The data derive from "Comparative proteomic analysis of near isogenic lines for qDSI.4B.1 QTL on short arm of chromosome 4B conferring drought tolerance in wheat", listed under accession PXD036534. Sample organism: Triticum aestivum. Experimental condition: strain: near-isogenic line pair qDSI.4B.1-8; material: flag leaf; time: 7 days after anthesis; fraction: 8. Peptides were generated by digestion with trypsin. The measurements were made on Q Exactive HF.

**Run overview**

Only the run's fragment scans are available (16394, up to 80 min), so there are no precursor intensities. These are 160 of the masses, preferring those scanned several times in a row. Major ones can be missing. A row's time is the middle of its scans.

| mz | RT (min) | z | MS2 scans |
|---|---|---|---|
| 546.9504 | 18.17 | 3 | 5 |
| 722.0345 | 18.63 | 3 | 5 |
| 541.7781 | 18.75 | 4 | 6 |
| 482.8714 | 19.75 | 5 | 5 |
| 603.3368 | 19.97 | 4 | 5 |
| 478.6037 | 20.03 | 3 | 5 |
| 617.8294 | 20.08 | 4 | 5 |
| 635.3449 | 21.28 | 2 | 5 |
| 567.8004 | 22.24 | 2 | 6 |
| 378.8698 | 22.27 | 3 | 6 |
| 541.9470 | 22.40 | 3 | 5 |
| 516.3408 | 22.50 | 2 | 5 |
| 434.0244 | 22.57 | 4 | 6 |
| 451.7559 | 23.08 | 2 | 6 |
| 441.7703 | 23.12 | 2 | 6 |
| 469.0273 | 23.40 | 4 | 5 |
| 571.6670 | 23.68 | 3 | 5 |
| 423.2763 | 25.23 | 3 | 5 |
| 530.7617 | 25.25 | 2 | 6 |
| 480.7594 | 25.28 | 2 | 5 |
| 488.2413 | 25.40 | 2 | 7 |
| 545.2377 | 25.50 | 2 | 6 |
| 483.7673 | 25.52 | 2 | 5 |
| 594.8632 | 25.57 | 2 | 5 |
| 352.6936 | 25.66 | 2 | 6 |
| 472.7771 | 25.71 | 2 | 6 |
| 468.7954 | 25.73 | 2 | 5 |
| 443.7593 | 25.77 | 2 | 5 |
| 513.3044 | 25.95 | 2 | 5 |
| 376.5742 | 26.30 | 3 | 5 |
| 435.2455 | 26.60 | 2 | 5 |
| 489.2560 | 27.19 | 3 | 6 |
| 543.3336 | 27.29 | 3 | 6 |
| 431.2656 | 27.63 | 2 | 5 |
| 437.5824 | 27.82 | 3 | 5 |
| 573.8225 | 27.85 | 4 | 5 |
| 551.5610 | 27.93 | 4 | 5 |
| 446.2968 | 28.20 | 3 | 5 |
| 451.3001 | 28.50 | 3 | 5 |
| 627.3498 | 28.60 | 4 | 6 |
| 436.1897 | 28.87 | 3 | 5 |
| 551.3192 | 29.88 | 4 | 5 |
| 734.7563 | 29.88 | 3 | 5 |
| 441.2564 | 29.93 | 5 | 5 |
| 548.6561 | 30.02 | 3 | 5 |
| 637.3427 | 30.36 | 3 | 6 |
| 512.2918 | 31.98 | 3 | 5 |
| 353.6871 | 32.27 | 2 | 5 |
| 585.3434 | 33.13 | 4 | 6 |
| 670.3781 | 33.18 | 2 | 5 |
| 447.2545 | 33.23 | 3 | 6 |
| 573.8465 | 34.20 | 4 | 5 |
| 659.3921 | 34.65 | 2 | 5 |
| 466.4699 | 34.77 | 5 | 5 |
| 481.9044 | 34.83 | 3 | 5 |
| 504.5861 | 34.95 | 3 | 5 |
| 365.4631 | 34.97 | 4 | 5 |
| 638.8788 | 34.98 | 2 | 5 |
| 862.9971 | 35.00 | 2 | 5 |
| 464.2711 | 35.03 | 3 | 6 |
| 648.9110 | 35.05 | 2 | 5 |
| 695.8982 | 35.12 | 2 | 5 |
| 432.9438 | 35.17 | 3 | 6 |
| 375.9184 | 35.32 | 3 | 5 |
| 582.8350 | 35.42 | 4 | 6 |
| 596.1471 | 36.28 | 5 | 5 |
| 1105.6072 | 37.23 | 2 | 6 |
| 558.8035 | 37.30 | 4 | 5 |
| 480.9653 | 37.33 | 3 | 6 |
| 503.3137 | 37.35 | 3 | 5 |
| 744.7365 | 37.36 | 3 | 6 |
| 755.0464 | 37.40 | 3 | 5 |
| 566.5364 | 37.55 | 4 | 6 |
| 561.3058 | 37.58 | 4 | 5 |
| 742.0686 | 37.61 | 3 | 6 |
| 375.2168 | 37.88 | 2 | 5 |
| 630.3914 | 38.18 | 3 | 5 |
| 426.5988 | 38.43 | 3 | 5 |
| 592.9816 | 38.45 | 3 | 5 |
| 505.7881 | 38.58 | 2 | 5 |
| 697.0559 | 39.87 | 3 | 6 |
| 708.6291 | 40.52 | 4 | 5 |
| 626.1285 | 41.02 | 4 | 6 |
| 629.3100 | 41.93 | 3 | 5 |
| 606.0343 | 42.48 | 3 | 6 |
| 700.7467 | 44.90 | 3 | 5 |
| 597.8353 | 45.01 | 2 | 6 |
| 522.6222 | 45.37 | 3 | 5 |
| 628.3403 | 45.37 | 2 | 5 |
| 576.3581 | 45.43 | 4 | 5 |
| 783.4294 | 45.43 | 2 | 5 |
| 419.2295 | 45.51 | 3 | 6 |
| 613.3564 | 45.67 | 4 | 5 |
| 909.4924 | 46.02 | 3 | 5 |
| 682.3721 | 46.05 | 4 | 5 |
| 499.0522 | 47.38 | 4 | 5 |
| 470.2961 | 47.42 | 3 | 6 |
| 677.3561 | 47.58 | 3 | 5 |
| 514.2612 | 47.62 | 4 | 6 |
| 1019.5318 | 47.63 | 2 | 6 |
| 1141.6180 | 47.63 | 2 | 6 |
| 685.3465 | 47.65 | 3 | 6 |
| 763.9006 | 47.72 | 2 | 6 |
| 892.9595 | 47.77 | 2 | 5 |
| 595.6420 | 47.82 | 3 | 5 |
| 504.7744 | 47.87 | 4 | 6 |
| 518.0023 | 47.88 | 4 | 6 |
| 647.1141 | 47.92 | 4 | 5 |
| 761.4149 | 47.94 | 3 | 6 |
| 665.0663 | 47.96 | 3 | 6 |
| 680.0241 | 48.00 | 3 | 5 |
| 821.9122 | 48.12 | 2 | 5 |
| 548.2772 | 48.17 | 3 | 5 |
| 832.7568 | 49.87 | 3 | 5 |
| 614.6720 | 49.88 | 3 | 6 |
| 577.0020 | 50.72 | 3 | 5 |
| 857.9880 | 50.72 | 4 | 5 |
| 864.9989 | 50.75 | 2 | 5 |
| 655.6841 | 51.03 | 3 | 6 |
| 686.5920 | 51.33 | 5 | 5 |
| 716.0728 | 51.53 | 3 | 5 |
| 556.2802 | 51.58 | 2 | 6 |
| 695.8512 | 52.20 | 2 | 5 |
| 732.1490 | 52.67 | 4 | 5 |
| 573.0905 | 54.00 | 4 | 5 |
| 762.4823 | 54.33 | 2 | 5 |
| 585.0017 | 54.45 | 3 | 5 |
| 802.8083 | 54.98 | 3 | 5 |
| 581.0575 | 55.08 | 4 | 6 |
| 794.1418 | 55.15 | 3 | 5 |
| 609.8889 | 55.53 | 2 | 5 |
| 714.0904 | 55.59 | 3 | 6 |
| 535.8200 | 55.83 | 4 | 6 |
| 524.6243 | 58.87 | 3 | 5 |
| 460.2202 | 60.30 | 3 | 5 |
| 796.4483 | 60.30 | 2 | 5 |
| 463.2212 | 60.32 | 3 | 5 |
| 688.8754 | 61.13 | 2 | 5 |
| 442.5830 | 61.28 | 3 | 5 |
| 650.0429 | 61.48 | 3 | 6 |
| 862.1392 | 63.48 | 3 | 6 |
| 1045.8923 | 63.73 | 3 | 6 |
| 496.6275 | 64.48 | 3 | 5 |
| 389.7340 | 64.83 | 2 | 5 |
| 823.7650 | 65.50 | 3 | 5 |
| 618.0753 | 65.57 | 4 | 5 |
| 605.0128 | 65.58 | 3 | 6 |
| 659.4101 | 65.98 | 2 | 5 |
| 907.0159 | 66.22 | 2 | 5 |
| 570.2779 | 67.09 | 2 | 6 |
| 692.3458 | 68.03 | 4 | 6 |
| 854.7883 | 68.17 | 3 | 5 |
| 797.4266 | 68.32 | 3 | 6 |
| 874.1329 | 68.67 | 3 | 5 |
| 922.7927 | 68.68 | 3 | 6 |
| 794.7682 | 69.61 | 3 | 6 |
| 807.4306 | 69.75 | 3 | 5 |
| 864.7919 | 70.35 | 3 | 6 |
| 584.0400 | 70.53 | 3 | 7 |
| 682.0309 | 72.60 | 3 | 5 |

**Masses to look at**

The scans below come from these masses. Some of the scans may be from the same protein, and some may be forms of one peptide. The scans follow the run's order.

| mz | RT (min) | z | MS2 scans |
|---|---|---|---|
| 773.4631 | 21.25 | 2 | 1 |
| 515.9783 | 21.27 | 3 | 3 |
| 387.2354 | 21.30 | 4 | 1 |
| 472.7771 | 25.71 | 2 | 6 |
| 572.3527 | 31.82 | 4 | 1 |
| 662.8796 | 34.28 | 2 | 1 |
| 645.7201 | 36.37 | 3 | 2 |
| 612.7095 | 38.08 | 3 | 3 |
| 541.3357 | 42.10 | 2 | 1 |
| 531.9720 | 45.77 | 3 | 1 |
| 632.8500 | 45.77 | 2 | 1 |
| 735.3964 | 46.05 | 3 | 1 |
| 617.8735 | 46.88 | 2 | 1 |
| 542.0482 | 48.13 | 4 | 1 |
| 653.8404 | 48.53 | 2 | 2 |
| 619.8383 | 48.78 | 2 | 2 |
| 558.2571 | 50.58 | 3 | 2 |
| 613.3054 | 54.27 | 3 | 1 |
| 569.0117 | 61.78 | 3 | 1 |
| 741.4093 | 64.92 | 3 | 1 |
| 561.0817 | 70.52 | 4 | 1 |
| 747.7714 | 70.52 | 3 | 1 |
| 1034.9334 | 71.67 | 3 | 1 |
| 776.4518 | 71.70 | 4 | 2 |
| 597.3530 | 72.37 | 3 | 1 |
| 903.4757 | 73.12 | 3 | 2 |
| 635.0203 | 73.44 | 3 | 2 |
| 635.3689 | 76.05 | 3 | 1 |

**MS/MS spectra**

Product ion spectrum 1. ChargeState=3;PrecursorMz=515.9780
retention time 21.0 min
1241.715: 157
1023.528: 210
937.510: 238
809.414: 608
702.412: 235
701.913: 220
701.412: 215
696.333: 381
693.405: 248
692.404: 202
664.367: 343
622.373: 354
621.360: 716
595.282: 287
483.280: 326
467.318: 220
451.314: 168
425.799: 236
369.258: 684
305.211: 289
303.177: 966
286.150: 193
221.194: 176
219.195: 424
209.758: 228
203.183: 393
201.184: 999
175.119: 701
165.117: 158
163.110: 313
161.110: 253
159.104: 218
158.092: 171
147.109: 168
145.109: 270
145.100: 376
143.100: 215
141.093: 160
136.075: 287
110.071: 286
Peptide: (+304.21)-K(+304.21)LTYEQR (high, 99%)
Fragment ions:
303.177	y2+
175.119	y1+
369.258	b1++
809.414	y6+
696.333	y5+
622.373	b5++
305.211	cleaved tag
136.075	Y immonium
595.282	y4+
425.799	b2++
467.318	b3-H2O++
286.150	y2-NH3+
158.092	y1-NH3+

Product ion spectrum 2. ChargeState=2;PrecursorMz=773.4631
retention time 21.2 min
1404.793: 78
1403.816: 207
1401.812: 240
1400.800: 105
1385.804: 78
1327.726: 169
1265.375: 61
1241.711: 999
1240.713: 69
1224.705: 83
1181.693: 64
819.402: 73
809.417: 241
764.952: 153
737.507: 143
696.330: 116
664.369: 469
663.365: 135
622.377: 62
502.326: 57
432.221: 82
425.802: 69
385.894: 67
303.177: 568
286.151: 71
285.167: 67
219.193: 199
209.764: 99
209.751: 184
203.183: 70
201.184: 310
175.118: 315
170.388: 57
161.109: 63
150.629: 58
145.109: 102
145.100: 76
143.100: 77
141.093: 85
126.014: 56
The same neutral mass as scan 1, in a different charge state and at about the same time. The peaks in common include scan 1's b5++, y1+, y2+, y5+ and y6+.
Peptide: (+304.21)-K(+304.21)LTYEQR (high, 98%)
Fragment ions:
303.177	y2+
175.118	y1+
809.417	y6+
764.952	prec-NH3++
737.507	b1+
696.330	y5+
432.221	y3+
286.151	y2-NH3+
285.167	y2-H2O+
622.377	b5++

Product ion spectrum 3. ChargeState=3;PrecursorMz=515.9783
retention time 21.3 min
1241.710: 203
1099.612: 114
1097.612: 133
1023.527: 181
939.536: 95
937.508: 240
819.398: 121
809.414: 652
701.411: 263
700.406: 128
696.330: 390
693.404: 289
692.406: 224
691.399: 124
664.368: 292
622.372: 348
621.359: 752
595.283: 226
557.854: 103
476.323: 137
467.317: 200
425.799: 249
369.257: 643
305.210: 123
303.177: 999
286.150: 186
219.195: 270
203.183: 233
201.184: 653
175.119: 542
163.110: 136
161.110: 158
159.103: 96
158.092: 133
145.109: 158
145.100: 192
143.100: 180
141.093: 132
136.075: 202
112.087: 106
Same precursor as scan 1 and at about the same time. The peaks in common include scan 1's b1++, b2++, b5++, y1+, y2+, y4+, y5+ and y6+.
Peptide: (+304.21)-K(+304.21)LTYEQR (high, 99%)
Fragment ions:
303.177	y2+
809.414	y6+
369.257	b1++
175.119	y1+
696.330	y5+
622.372	b5++
425.799	b2++
595.283	y4+
136.075	Y immonium
467.317	b3-H2O++
286.150	y2-NH3+
476.323	b3++
158.092	y1-NH3+
305.210	cleaved tag
112.087	R-NH3 immonium
557.854	b4++

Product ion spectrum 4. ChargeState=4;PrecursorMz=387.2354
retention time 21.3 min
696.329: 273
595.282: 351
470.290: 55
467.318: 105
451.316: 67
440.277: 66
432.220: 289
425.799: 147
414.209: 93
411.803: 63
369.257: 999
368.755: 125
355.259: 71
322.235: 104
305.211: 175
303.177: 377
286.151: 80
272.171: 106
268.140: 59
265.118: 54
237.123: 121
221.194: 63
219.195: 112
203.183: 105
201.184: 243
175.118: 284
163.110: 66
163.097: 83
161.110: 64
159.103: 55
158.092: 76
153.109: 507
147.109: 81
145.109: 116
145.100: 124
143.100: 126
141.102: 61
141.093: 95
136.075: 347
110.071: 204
The same neutral mass as scan 1, at another charge and at about the same time. The peaks in common include that scan's b1++, b2++, y1+, y2+, y4+ and y5+.
Peptide: (+304.21)-K(+304.21)LTYEQR (high, 99%)
Fragment ions:
369.257	b1++
303.177	y2+
595.282	y4+
136.075	Y immonium
432.220	y3+
175.118	y1+
696.329	y5+
305.211	cleaved tag
425.799	b2++
237.123	int(TY-CO)
467.318	b3-H2O++
414.209	y3-H2O+
286.151	y2-NH3+
158.092	y1-NH3+
265.118	int(TY)

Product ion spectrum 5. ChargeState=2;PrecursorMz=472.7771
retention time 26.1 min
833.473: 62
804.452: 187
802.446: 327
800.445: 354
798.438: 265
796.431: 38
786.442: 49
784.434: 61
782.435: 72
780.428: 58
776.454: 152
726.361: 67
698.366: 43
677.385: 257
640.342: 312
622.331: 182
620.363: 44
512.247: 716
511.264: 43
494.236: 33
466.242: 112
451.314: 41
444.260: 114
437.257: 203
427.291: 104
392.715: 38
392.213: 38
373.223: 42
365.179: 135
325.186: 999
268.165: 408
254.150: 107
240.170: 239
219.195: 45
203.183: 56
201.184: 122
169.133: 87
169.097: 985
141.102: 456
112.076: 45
Peptide: unassigned

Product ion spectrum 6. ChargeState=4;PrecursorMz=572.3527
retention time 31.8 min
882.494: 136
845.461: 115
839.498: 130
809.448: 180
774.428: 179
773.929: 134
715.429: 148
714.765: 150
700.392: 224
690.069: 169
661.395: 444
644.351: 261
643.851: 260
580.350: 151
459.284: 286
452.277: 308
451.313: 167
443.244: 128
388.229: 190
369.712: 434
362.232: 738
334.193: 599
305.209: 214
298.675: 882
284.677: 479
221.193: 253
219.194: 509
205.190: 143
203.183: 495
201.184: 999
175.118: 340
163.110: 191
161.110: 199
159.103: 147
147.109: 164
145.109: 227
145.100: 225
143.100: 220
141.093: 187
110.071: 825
Peptide: unassigned

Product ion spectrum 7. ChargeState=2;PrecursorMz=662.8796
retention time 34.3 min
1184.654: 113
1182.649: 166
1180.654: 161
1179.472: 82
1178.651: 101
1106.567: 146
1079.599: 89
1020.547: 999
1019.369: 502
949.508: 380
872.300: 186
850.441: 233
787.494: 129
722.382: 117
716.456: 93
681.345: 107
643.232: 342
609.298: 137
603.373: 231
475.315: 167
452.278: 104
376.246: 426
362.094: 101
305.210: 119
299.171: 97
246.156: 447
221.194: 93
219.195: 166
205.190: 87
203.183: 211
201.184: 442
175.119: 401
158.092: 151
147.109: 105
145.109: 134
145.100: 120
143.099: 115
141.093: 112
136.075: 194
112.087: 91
Peptide: (+304.21)-AVQIAYEAR (high, 99%)
Fragment ions:
246.156	y2+
376.246	b1+
175.119	y1+
949.508	y8+
850.441	y7+
603.373	b3+
136.075	Y immonium
475.315	b2+
158.092	y1-NH3+
609.298	y5+
787.494	b5+
305.210	cleaved tag
722.382	y6+
716.456	b4+
112.087	R-NH3 immonium
1079.599	b7+

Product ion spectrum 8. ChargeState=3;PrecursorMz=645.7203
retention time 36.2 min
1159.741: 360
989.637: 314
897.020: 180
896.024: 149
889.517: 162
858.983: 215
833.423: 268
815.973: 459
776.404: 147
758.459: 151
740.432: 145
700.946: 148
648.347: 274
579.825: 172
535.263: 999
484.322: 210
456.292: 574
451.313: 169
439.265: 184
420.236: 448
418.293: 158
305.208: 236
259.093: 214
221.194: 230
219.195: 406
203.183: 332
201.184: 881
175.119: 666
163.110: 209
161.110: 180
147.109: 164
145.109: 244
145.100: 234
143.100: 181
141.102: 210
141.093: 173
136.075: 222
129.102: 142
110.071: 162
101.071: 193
Peptide: (+304.21)-DNIEGITK(+304.21)PAIR (high, 99%)
Fragment ions:
175.119	y1+
456.292	y4+
815.973	b10-NH3++
420.236	b1+
1159.741	y8+
989.637	y6+
833.423	b5+
439.265	y4-NH3+
758.459	y11++
776.404	b4+
740.432	b8++

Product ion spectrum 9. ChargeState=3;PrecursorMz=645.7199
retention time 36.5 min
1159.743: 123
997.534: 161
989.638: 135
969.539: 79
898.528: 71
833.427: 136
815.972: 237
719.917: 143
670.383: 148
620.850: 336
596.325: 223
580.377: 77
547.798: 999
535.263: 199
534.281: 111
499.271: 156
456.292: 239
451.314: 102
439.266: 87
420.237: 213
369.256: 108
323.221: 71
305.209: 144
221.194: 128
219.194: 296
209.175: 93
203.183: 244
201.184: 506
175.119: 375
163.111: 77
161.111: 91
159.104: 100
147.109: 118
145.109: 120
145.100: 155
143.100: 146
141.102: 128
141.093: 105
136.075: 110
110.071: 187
The same precursor as scan 8 and at about the same time. The peaks in common include that scan's b1+, b5+, y1+, y4+, y6+ and y8+.
Peptide: (+304.21)-DNIEGITK(+304.21)PAIR (high, 99%)
Fragment ions:
175.119	y1+
456.292	y4+
815.972	b10-NH3++
420.237	b1+
305.209	cleaved tag
833.427	b5+
989.638	y6+
1159.743	y8+
534.281	b2+
439.266	y4-NH3+
580.377	y8++

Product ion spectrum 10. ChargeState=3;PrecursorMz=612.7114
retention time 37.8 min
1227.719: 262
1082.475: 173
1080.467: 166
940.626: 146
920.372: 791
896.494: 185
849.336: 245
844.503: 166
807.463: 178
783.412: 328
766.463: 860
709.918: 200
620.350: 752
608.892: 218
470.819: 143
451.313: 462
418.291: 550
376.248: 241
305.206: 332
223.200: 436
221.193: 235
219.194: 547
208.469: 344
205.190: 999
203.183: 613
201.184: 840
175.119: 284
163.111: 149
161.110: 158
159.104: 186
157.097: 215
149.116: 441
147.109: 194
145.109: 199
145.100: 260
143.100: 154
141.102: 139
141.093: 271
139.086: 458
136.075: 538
Peptide: (+304.21)-LSDYIGK(+304.21)K(+304.21) (fairly high, 90%)
Fragment ions:
620.350	b3+
418.291	b1+
136.075	Y immonium
451.313	y1+
783.412	b4+
608.892	y5++
709.918	y7++
896.494	b5+
940.626	y3+
470.819	y3++

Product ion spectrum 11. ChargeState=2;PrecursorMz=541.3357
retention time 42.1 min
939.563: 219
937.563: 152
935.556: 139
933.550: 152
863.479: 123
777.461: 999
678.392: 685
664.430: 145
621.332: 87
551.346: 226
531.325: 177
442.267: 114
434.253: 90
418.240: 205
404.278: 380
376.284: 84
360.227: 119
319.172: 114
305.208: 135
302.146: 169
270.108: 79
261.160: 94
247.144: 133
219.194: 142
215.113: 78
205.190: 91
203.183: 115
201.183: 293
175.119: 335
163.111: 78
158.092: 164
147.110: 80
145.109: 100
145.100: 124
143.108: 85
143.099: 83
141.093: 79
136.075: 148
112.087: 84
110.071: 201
Peptide: (+304.21)-VFIVSGR (low, 50%) / (+304.21)-VFLVSGR (low, 50%)
These differ only by I and L, which have the same mass.
Fragment ions under the best match:
678.392	y6+
404.278	b1+
175.119	y1+
551.346	b2+
418.240	y4+
531.325	y5+
302.146	y3-NH3+
158.092	y1-NH3+
664.430	b3+
360.227	int(FIV)
319.172	y3+
376.284	a1+
112.087	R-NH3 immonium
215.113	y2-NH3+

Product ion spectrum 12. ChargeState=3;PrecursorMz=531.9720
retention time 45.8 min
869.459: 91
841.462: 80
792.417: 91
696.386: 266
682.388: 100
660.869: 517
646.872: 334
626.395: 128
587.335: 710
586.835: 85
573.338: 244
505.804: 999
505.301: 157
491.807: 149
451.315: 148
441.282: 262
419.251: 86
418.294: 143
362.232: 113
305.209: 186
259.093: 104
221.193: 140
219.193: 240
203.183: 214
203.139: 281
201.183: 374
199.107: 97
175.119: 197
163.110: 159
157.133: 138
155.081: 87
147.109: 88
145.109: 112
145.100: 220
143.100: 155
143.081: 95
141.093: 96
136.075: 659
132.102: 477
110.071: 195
Peptide: (+304.21)-GSK(+304.21)EYFAAI (high, 99%)
Fragment ions:
505.804	b4++
587.335	b5++
136.075	Y immonium
660.869	b6++
132.102	y1+
203.139	y2+
696.386	b7++
441.282	b3++
305.209	cleaved tag
362.232	b1+
143.081	int(AA)

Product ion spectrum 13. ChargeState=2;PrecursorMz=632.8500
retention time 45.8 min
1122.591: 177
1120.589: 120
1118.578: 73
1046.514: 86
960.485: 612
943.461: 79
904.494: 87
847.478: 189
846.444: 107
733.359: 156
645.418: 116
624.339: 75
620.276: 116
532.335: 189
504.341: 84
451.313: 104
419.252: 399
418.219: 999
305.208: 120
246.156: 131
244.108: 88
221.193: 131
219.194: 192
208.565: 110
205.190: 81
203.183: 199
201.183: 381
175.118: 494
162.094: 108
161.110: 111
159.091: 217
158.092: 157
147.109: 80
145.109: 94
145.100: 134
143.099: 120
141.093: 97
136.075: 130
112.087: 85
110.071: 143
Peptide: (+304.21)-NLLSDGWR (high, 99%)
Fragment ions:
418.219	y3+
175.118	y1+
419.252	b1+
159.091	W immonium
847.478	b5+
532.335	b2+
158.092	y1-NH3+
733.359	y6+
305.208	cleaved tag
645.418	b3+
620.276	y5+
846.444	y7+
244.108	int(GW)
904.494	b6+
112.087	R-NH3 immonium
504.341	a2+
624.339	prec-NH3++

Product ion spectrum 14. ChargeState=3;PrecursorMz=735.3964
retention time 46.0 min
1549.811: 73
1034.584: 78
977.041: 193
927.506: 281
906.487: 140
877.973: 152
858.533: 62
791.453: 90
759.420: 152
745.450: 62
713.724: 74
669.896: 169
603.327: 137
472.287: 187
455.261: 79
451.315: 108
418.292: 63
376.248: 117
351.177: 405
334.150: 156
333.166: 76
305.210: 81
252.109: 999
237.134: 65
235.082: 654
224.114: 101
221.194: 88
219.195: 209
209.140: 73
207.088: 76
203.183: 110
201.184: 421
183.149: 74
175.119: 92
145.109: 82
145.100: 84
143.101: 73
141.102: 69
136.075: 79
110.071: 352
Peptide: unknown

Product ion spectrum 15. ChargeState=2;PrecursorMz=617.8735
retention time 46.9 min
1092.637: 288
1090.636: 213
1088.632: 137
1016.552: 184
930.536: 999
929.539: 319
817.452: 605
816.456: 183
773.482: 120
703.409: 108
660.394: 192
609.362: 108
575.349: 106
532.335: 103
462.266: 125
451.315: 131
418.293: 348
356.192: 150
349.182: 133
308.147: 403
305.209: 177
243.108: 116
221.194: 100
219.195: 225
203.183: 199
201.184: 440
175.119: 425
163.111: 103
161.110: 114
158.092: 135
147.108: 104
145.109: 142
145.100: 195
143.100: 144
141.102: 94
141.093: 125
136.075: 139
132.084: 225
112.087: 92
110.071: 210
Peptide: (+304.21)-INQLLSSR (fairly high, 90%) / (+304.21)-INQLISSR (very low, 5%)
These differ only by I and L, which have the same mass.
Fragment ions under the best match:
817.452	y7+
175.119	y1+
418.293	b1+
660.394	b3+
356.192	int(NQL)
158.092	y1-NH3+
349.182	y3+
462.266	y4+
773.482	b4+
703.409	y6+
609.362	prec-NH3++
575.349	y5+
532.335	b2+
112.087	R-NH3 immonium

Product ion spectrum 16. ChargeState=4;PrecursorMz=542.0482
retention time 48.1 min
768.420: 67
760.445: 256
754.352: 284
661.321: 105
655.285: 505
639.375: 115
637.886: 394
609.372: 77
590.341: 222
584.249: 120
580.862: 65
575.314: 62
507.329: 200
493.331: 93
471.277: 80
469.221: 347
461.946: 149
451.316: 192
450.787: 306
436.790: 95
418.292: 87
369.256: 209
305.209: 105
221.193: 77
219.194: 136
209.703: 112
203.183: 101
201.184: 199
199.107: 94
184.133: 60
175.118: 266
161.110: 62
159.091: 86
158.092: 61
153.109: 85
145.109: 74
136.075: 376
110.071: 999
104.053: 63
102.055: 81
Peptide: (+304.21)-K(+304.21)YIFGGHVADYMR (high, 99%)
Fragment ions:
110.071	H immonium
655.285	y5+
637.886	b6++
136.075	Y immonium
469.221	y3+
450.787	b2++
754.352	y6+
175.118	y1+
369.256	b1++
507.329	b3++
584.249	y4+
305.209	cleaved tag
471.277	b7+++
609.372	b5++
580.862	b4++
104.053	M immonium
158.092	y1-NH3+
Further peaks fit a co-eluting peptide: (+304.21)-GLDLGVEGMK(+304.21) (3+, m/z 542.98): y1+ 451.316, b3+ 590.341, y3+ 639.375, b5+ 760.445, y4+ 768.420

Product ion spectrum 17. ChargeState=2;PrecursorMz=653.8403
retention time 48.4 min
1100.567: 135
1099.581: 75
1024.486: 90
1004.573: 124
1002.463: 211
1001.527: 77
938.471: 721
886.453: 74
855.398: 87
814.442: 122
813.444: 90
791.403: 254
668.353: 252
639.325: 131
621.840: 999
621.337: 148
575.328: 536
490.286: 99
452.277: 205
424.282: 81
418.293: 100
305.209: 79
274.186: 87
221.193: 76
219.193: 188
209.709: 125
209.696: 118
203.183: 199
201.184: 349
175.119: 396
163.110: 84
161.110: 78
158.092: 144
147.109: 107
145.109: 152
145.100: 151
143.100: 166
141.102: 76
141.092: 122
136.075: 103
Peptide: (+304.21)-FTDFAM(+15.99)VR (high, 99%)
Fragment ions:
621.840	prec-CH4SO++
575.328	y5-CH4SO+
175.119	y1+
791.403	y7-CH4SO+
668.353	b3+
452.277	b1+
158.092	y1-NH3+
639.325	y5+
274.186	y2+
855.398	y7+
424.282	a1+
305.209	cleaved tag
886.453	b5+

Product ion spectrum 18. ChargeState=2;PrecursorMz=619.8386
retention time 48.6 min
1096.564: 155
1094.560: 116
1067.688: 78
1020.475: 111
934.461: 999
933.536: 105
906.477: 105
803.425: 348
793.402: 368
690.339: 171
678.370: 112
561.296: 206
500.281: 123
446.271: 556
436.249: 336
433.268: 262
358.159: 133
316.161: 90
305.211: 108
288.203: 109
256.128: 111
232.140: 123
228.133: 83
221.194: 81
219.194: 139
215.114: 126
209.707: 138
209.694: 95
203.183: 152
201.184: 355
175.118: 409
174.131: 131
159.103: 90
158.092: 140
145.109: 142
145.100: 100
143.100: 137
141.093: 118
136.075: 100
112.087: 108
Peptide: (+304.21)-MIEDLTGR (high, 99%)
Fragment ions:
446.271	y4+
175.118	y1+
793.402	b4+
803.425	y7+
436.249	b1+
561.296	y5+
690.339	y6+
158.092	y1-NH3+
358.159	int(IED)
215.114	y2-NH3+
232.140	y2+
678.370	b3+
305.211	cleaved tag
112.087	R-NH3 immonium
906.477	b5+
316.161	y3-NH3+

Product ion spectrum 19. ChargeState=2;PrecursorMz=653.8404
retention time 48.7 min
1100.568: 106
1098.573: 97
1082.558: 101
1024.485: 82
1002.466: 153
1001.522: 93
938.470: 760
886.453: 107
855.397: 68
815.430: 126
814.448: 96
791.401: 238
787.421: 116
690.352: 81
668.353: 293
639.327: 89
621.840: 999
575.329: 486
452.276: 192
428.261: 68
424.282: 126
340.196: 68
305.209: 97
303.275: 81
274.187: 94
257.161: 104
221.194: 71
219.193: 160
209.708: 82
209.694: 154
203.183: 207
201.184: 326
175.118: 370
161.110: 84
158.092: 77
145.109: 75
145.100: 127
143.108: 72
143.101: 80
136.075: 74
The same precursor as scan 17 and at about the same time. Shared peaks include scan 17's b1+, b3+, b5+, y1+, y2+, y5+ and y7+.
Peptide: (+304.21)-FTDFAM(+15.99)VR (high, 99%)
Fragment ions:
621.840	prec-CH4SO++
575.329	y5-CH4SO+
175.118	y1+
668.353	b3+
791.401	y7-CH4SO+
452.276	b1+
815.430	b4+
424.282	a1+
886.453	b5+
257.161	y2-NH3+
305.209	cleaved tag
274.187	y2+
639.327	y5+
690.352	y6-CH4SO+
158.092	y1-NH3+
855.397	y7+
428.261	y4-CH4SO+

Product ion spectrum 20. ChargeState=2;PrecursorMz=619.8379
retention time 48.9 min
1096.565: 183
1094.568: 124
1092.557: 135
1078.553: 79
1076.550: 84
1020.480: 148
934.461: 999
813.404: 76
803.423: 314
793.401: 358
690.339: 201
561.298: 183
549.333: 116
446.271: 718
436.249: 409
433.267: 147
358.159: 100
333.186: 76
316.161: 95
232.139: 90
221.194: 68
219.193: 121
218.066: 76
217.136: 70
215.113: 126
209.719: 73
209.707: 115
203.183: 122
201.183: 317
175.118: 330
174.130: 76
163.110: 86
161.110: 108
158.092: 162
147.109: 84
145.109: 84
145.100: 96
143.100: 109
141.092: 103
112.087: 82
Same precursor as scan 18 and at about the same time. Recurring here: that scan's b1+, b4+, y1+, y2+, y4+, y5+, y6+ and y7+.
Peptide: (+304.21)-MIEDLTGR (high, 99%)
Fragment ions:
446.271	y4+
436.249	b1+
793.401	b4+
175.118	y1+
803.423	y7+
690.339	y6+
561.298	y5+
158.092	y1-NH3+
215.113	y2-NH3+
549.333	b2+
358.159	int(IED)
316.161	y3-NH3+
232.139	y2+
112.087	R-NH3 immonium
333.186	y3+

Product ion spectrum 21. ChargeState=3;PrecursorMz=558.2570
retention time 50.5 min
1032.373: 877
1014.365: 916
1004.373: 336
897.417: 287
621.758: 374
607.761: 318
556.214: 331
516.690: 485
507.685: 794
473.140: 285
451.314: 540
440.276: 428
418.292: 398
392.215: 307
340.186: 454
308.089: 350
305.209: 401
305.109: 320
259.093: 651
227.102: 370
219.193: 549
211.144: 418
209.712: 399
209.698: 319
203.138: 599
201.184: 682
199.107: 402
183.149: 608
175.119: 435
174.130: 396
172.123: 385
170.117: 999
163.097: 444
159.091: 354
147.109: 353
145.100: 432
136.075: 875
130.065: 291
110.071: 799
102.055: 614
Peptide: unassigned

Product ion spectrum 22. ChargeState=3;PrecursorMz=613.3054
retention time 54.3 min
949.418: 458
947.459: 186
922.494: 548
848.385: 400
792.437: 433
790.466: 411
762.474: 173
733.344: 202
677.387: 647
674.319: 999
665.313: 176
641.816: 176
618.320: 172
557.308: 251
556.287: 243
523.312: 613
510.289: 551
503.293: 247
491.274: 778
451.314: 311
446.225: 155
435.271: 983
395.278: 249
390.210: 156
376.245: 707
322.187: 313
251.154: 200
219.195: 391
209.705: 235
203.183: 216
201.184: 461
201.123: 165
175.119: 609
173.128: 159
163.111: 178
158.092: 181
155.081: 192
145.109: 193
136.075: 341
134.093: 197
Peptide: (+304.21)-ADERDVYEFFSR (high, 99%)
Fragment ions:
674.319	y10++
491.274	b2+
376.245	b1+
175.119	y1+
848.385	y6+
136.075	Y immonium
556.287	y4+
947.459	y7+
158.092	y1-NH3+
665.313	y10-H2O++
641.816	b8++
446.225	b5++

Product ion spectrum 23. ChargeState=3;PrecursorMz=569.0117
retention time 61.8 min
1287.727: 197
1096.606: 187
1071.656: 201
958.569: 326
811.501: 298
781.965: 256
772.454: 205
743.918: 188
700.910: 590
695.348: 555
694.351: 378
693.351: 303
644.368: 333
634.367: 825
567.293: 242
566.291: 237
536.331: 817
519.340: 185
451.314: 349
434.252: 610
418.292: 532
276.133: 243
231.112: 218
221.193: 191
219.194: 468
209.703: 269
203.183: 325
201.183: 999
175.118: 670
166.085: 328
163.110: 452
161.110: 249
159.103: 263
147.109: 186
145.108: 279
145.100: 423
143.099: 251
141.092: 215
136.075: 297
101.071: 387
Peptide: (+304.21)-ITDIFGFK(+304.21)R (low, 50%) / (+304.21)-LTDIFGFK(+304.21)R (low, 50%)
These differ only by I and L, which have the same mass.
Fragment ions under the best match:
634.367	b3+
536.331	y6++
175.118	y1+
418.292	b1+
644.368	y8++
958.569	y5+
811.501	y4+
1071.656	y6+
1287.727	y8+
519.340	b2+

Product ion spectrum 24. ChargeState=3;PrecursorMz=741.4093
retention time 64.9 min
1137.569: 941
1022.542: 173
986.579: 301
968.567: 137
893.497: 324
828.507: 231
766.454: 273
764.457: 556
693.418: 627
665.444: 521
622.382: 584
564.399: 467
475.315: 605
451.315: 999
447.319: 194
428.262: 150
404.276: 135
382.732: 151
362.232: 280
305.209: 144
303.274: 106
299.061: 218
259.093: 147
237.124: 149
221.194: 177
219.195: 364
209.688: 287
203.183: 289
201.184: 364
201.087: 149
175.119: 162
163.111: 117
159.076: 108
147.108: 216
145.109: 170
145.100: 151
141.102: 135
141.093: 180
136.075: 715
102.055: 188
Peptide: (+304.21)-GIFAAEEDVGTYTIK(+304.21) (high, 99%)
Fragment ions:
451.315	y1+
1137.569	b8+
136.075	Y immonium
693.418	b4+
475.315	b2+
622.382	b3+
764.457	b5+
665.444	y3+
564.399	y2+
893.497	b6+
986.579	y6+
362.232	b1+
828.507	y4+
447.319	a2+
102.055	E immonium
1022.542	b7+
201.087	int(AE)
259.093	int(EE)
305.209	cleaved tag
968.567	y6-H2O+
159.076	int(GT)

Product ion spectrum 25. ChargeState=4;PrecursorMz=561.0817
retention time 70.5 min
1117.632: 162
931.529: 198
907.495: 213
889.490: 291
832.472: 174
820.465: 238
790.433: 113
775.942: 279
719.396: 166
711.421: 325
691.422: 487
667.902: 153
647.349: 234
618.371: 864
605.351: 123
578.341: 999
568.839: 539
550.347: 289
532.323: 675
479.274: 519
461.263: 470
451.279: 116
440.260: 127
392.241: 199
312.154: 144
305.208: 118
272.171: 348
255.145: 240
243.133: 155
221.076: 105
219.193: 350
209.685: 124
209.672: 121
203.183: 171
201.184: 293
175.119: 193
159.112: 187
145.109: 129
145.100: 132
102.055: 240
Peptide: (+304.21)-SSVLESVVGK(+304.21)DFLPR (high, 99%)
Fragment ions:
578.341	b3+
618.371	y8++
532.323	y4+
568.839	y7++
479.274	b2+
691.422	b4+
461.263	b2-H2O+
272.171	y2+
711.421	y10++
889.490	b6-H2O+
550.347	a3+
775.942	y11++
102.055	E immonium
255.145	y2-NH3+
820.465	b5+
647.349	y5+
907.495	b6+
392.241	b1+
175.119	y1+
832.472	y12++
243.133	int(LE)
667.902	y9++
605.351	int(GK(+304.21)D)
451.279	a2+

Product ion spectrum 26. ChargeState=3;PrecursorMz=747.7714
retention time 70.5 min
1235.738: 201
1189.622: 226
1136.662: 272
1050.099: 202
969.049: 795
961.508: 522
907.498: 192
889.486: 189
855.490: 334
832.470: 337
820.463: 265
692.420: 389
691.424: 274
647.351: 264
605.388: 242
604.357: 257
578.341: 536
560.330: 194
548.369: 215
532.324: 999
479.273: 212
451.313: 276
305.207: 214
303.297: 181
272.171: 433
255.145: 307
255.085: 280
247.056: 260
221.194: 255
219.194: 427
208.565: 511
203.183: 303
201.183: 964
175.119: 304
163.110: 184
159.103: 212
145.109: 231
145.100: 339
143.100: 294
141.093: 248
The same neutral mass as scan 25, at another charge and at about the same time. The peaks in common include scan 25's b4+, b5+, b6+, y1+, y2+, y4+, y5+ and y12++.
Peptide: (+304.21)-SSVLESVVGK(+304.21)DFLPR (high, 99%)
Fragment ions:
532.324	y4+
578.341	b3+
272.171	y2+
832.470	y12++
855.490	b11++
255.145	y2-NH3+
175.119	y1+
691.424	b4+
1136.662	y7+
820.463	b5+
647.351	y5+
479.273	b2+
1235.738	y8+
560.330	b3-H2O+
907.498	b6+
889.486	b6-H2O+

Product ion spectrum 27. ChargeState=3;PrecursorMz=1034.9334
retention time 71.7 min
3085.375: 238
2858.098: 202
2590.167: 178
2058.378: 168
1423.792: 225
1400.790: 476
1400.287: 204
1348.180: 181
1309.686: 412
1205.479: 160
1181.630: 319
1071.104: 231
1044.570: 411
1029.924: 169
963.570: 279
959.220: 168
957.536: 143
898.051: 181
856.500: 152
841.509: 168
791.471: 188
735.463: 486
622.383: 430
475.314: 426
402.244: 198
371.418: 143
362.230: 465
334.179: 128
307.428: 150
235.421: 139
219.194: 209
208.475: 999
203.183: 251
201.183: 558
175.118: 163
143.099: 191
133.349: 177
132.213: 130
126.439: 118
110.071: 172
Peptide: (+304.21)-GLFIIDK(+304.21)EGVIQHSTINNLGIGR (high, 99%)
Fragment ions:
735.463	b4+
362.230	b1+
622.383	b3+
475.314	b2+
1309.686	y12+
1044.570	y10+
1181.630	y11+
963.570	b6+
402.244	y4+
791.471	b9++
110.071	H immonium
175.118	y1+
856.500	y8+
957.536	y9+

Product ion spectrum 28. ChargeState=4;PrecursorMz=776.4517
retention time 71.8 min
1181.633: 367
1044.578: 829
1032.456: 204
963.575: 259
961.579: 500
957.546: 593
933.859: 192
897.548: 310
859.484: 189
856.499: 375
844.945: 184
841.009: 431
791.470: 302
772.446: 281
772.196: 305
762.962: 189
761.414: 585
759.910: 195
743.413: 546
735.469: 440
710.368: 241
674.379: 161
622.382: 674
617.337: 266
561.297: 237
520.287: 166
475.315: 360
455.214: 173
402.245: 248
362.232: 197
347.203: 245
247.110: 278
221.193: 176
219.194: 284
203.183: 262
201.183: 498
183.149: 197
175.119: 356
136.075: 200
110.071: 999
The same neutral mass as scan 27, in a different charge state and at about the same time. Recurring here: that scan's b6+, b9++, y1+, y4+, y8+, y9+, y10+ and y11+.
Peptide: (+304.21)-GLFIIDK(+304.21)EGVIQHSTINNLGIGR (high, 99%)
Fragment ions:
110.071	H immonium
1044.578	y10+
622.382	b3+
957.546	y9+
743.413	y7+
961.579	b12++
735.469	b4+
841.009	b10++
856.499	y8+
1181.633	y11+
475.315	b2+
175.119	y1+
897.548	b11++
772.196	prec-NH3++++
791.470	b9++
772.446	prec-NH3++++ iso1
963.575	b6+
402.245	y4+
362.232	b1+
762.962	b8++
Further peaks fit a co-eluting peptide: (+304.21)-YK(+304.21)DAM(+15.99)WVSTAPIEDISLVDATR (4+, m/z 777.16): y3+ 347.203, y5+ 561.297, y6+ 674.379, y7+ 761.414

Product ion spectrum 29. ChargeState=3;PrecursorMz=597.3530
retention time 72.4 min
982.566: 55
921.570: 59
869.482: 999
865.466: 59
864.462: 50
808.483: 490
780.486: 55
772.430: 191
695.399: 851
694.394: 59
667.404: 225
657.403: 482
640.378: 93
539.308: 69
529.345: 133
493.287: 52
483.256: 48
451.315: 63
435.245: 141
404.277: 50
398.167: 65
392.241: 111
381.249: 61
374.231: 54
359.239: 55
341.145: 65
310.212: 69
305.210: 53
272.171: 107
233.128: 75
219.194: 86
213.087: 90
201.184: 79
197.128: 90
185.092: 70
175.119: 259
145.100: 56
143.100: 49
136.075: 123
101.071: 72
Peptide: (+304.21)-SFGVLIPDQGIALR (high, 99%)
Fragment ions:
869.482	y8+
695.399	b4+
808.483	b5+
657.403	y6+
175.119	y1+
667.404	a4+
772.430	y7+
435.245	y8++
529.345	y5+
392.241	b1+
640.378	y6-NH3+
213.087	int(PD)
101.071	Q immonium
185.092	int(PD-CO)
539.308	b2+
341.145	int(PDQ)
398.167	int(PDQG)
921.570	b6+
359.239	y3+
982.566	y9+
780.486	a5+
305.210	cleaved tag

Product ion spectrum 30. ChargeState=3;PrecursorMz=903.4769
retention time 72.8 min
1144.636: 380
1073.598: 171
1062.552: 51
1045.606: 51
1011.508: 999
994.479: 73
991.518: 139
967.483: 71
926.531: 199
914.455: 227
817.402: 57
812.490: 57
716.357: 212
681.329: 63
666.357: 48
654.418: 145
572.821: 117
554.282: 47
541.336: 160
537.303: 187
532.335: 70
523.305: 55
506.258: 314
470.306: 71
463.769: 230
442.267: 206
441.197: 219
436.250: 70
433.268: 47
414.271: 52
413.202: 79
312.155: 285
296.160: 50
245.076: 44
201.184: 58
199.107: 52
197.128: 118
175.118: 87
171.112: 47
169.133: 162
Peptide: (+304.21)-HVLSANFAPVDELPPTPC(+45.99)PVVR (high, 99%)
Fragment ions:
1011.508	y9+
1144.636	b8+
506.258	y9++
312.155	int(PVD)
463.769	b6++
914.455	y8+
441.197	int(PVDE)
716.357	y6+
442.267	b1+
926.531	b6+
537.303	b7++
1073.598	b7+
169.133	int(PV-CO)
541.336	b2+
654.418	b3+
197.128	int(PV)
572.821	b8++
175.118	y1+
994.479	y9-NH3+
470.306	y4+
817.402	y7+
812.490	b5+
199.107	int(PT)
414.271	a1+
1045.606	a7+
296.160	int(PPT)
554.282	y10-NH3++
171.112	int(PT-CO)
245.076	int(DE)

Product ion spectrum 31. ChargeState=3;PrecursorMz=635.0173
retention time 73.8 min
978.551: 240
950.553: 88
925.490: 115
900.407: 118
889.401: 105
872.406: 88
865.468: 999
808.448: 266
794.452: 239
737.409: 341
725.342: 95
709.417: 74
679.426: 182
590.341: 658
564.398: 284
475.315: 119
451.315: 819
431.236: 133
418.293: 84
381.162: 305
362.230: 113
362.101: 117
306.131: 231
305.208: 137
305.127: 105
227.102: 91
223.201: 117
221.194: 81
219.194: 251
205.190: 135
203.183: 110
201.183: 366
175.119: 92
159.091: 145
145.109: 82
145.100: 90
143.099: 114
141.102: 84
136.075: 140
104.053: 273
Peptide: (+304.21)-GLDFAGLMDDIK(+304.21) (high, 99%)
Fragment ions:
865.468	b6+
451.315	y1+
590.341	b3+
737.409	b4+
564.398	y2+
104.053	M immonium
808.448	b5+
978.551	b7+
794.452	y4+
679.426	y3+
305.208	cleaved tag
475.315	b2+
362.101	int(MDD)
925.490	y5+
362.230	b1+
950.553	a7+
709.417	a4+

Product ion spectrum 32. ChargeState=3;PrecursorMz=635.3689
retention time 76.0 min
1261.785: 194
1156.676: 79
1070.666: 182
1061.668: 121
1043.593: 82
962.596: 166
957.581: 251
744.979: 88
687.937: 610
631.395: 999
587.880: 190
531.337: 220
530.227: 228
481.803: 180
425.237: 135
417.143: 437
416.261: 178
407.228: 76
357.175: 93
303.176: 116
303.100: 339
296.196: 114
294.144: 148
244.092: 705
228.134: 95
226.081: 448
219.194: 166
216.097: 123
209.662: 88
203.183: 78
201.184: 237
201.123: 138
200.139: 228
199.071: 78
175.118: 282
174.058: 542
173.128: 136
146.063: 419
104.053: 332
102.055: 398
Peptide: (+42.01)-MENLISLVNK(+304.21)LQR (high, 99%)
Fragment ions:
631.395	y8++
244.092	int(EN)
687.937	y9++
174.058	b1+
226.081	int(EN-H2O)
417.143	b3+
146.063	a1+
102.055	E immonium
303.100	b2+
104.053	M immonium
175.118	y1+
530.227	b4+
200.139	int(NL-CO)
531.337	y6++
1261.785	y8+
587.880	y7++
481.803	y5++
416.261	y3+
962.596	y5+
201.123	int(IS)
173.128	int(IS-CO)
216.097	int(EN-CO)
1061.668	y6+
303.176	y2+
228.134	int(NL)
357.175	int(ENL)

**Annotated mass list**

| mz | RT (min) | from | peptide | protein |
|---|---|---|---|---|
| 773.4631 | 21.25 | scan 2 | (+304.21)-K(+304.21)LTYEQR | Large ribosomal subunit protein uL18 C-terminal eukaryotes domain-containing protein (A0A9R1HZM9) |
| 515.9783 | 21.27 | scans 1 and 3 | (+304.21)-K(+304.21)LTYEQR | Large ribosomal subunit protein uL18 C-terminal eukaryotes domain-containing protein (A0A9R1HZM9) |
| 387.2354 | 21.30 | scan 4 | (+304.21)-K(+304.21)LTYEQR | Large ribosomal subunit protein uL18 C-terminal eukaryotes domain-containing protein (A0A9R1HZM9) |
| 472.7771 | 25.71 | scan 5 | unassigned | - |
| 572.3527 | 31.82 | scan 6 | unassigned | - |
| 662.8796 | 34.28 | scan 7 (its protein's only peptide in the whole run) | (+304.21)-AVQIAYEAR | 4-hydroxy-3-methylbut-2-enyl diphosphate reductase (A0A9R1GS40) (rests on one peptide) |
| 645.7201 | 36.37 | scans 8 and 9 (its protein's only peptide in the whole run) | (+304.21)-DNIEGITK(+304.21)PAIR | Histone H4 (A0A9R1ER62) (rests on one peptide) |
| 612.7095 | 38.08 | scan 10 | (+304.21)-LSDYIGK(+304.21)K(+304.21) | TSA |
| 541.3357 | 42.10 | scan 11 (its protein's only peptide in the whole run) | (+304.21)-VFIVSGR (I or L uncertain) | alpha,alpha-trehalose-phosphate synthase (UDP-forming) (A0A9R1FKZ5) (rests on one peptide) |
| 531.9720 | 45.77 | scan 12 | (+304.21)-GSK(+304.21)EYFAAI | TSA |
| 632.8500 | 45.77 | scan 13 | (+304.21)-NLLSDGWR | Uncharacterized protein (A0A9R1FLV2) |
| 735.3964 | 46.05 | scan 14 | unassigned | - |
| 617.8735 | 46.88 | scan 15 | (+304.21)-INQLLSSR | Eukaryotic translation initiation factor 3 subunit A (A0A9R1JKG7) |
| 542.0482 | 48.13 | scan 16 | (+304.21)-K(+304.21)YIFGGHVADYMR | Large ribosomal subunit protein uL18 C-terminal eukaryotes domain-containing protein (A0A9R1HZM9) |
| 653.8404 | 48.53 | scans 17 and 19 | (+304.21)-FTDFAM(+15.99)VR | Dynamin-related protein 5A (W4ZS35) |
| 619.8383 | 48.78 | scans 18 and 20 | (+304.21)-MIEDLTGR | Eukaryotic translation initiation factor 3 subunit A (A0A9R1JKG7) |
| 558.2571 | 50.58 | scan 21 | unassigned | - |
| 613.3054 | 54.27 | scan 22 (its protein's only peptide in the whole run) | (+304.21)-ADERDVYEFFSR | RRM domain-containing protein (A0A9R1DBF3) (rests on one peptide) |
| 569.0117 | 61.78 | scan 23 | (+304.21)-ITDIFGFK(+304.21)R (I or L uncertain) | Uncharacterized protein (A0A9R1FLV2) |
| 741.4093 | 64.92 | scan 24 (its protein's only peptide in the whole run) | (+304.21)-GIFAAEEDVGTYTIK(+304.21) | NmrA-like domain-containing protein (A0A9R1M5E7) (rests on one peptide) |
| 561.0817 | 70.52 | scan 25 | (+304.21)-SSVLESVVGK(+304.21)DFLPR | Dynamin-related protein 5A (W4ZS35) |
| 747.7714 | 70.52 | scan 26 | (+304.21)-SSVLESVVGK(+304.21)DFLPR | Dynamin-related protein 5A (W4ZS35) |
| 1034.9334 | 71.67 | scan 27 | (+304.21)-GLFIIDK(+304.21)EGVIQHSTINNLGIGR | TSA |
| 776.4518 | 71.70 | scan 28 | (+304.21)-GLFIIDK(+304.21)EGVIQHSTINNLGIGR | TSA |
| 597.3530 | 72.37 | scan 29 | (+304.21)-SFGVLIPDQGIALR | TSA |
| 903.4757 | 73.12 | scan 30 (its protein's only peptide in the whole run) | (+304.21)-HVLSANFAPVDELPPTPC(+45.99)PVVR | Uncharacterized protein (A0A3B6PNI5) (rests on one peptide) |
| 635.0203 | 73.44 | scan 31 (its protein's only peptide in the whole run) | (+304.21)-GLDFAGLMDDIK(+304.21) | Aspartate aminotransferase (A0A9R1MSF1) (rests on one peptide) |
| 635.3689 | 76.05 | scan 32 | (+42.01)-MENLISLVNK(+304.21)LQR | Dynamin-related protein 5A (W4ZS35) |

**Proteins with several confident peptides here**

- Scans 1, 2, 3, 4 and 16: 2 peptides of Large ribosomal subunit protein uL18 C-terminal eukaryotes domain-containing protein (CFC21_079337, A0A9R1HZM9). These scans cover residues 201-213 and 275-281 of its 307 residues.
- Scans 10, 12, 27, 28 and 29: 4 peptides of 2-Cys peroxiredoxin BAS1, chloroplastic (TSA, P80602). These scans cover residues 42-49, 127-163 and 202-210 of its 210 residues.
- Scans 13 and 23: 2 peptides of Uncharacterized protein (LOC123070990, A0A9R1FLV2). These scans cover residues 149-156 and 941-949 of its 967 residues.
- Scans 15, 18 and 20: 2 peptides of Eukaryotic translation initiation factor 3 subunit A (CFC21_033500, A0A9R1JKG7). These scans cover residues 642-649 and 781-788 of its 1018 residues.
- Scans 17, 19, 25, 26 and 32: 3 peptides of Dynamin-related protein 5A (LOC123183008, W4ZS35). These scans cover residues 1-13, 48-62 and 96-103 of its 609 residues.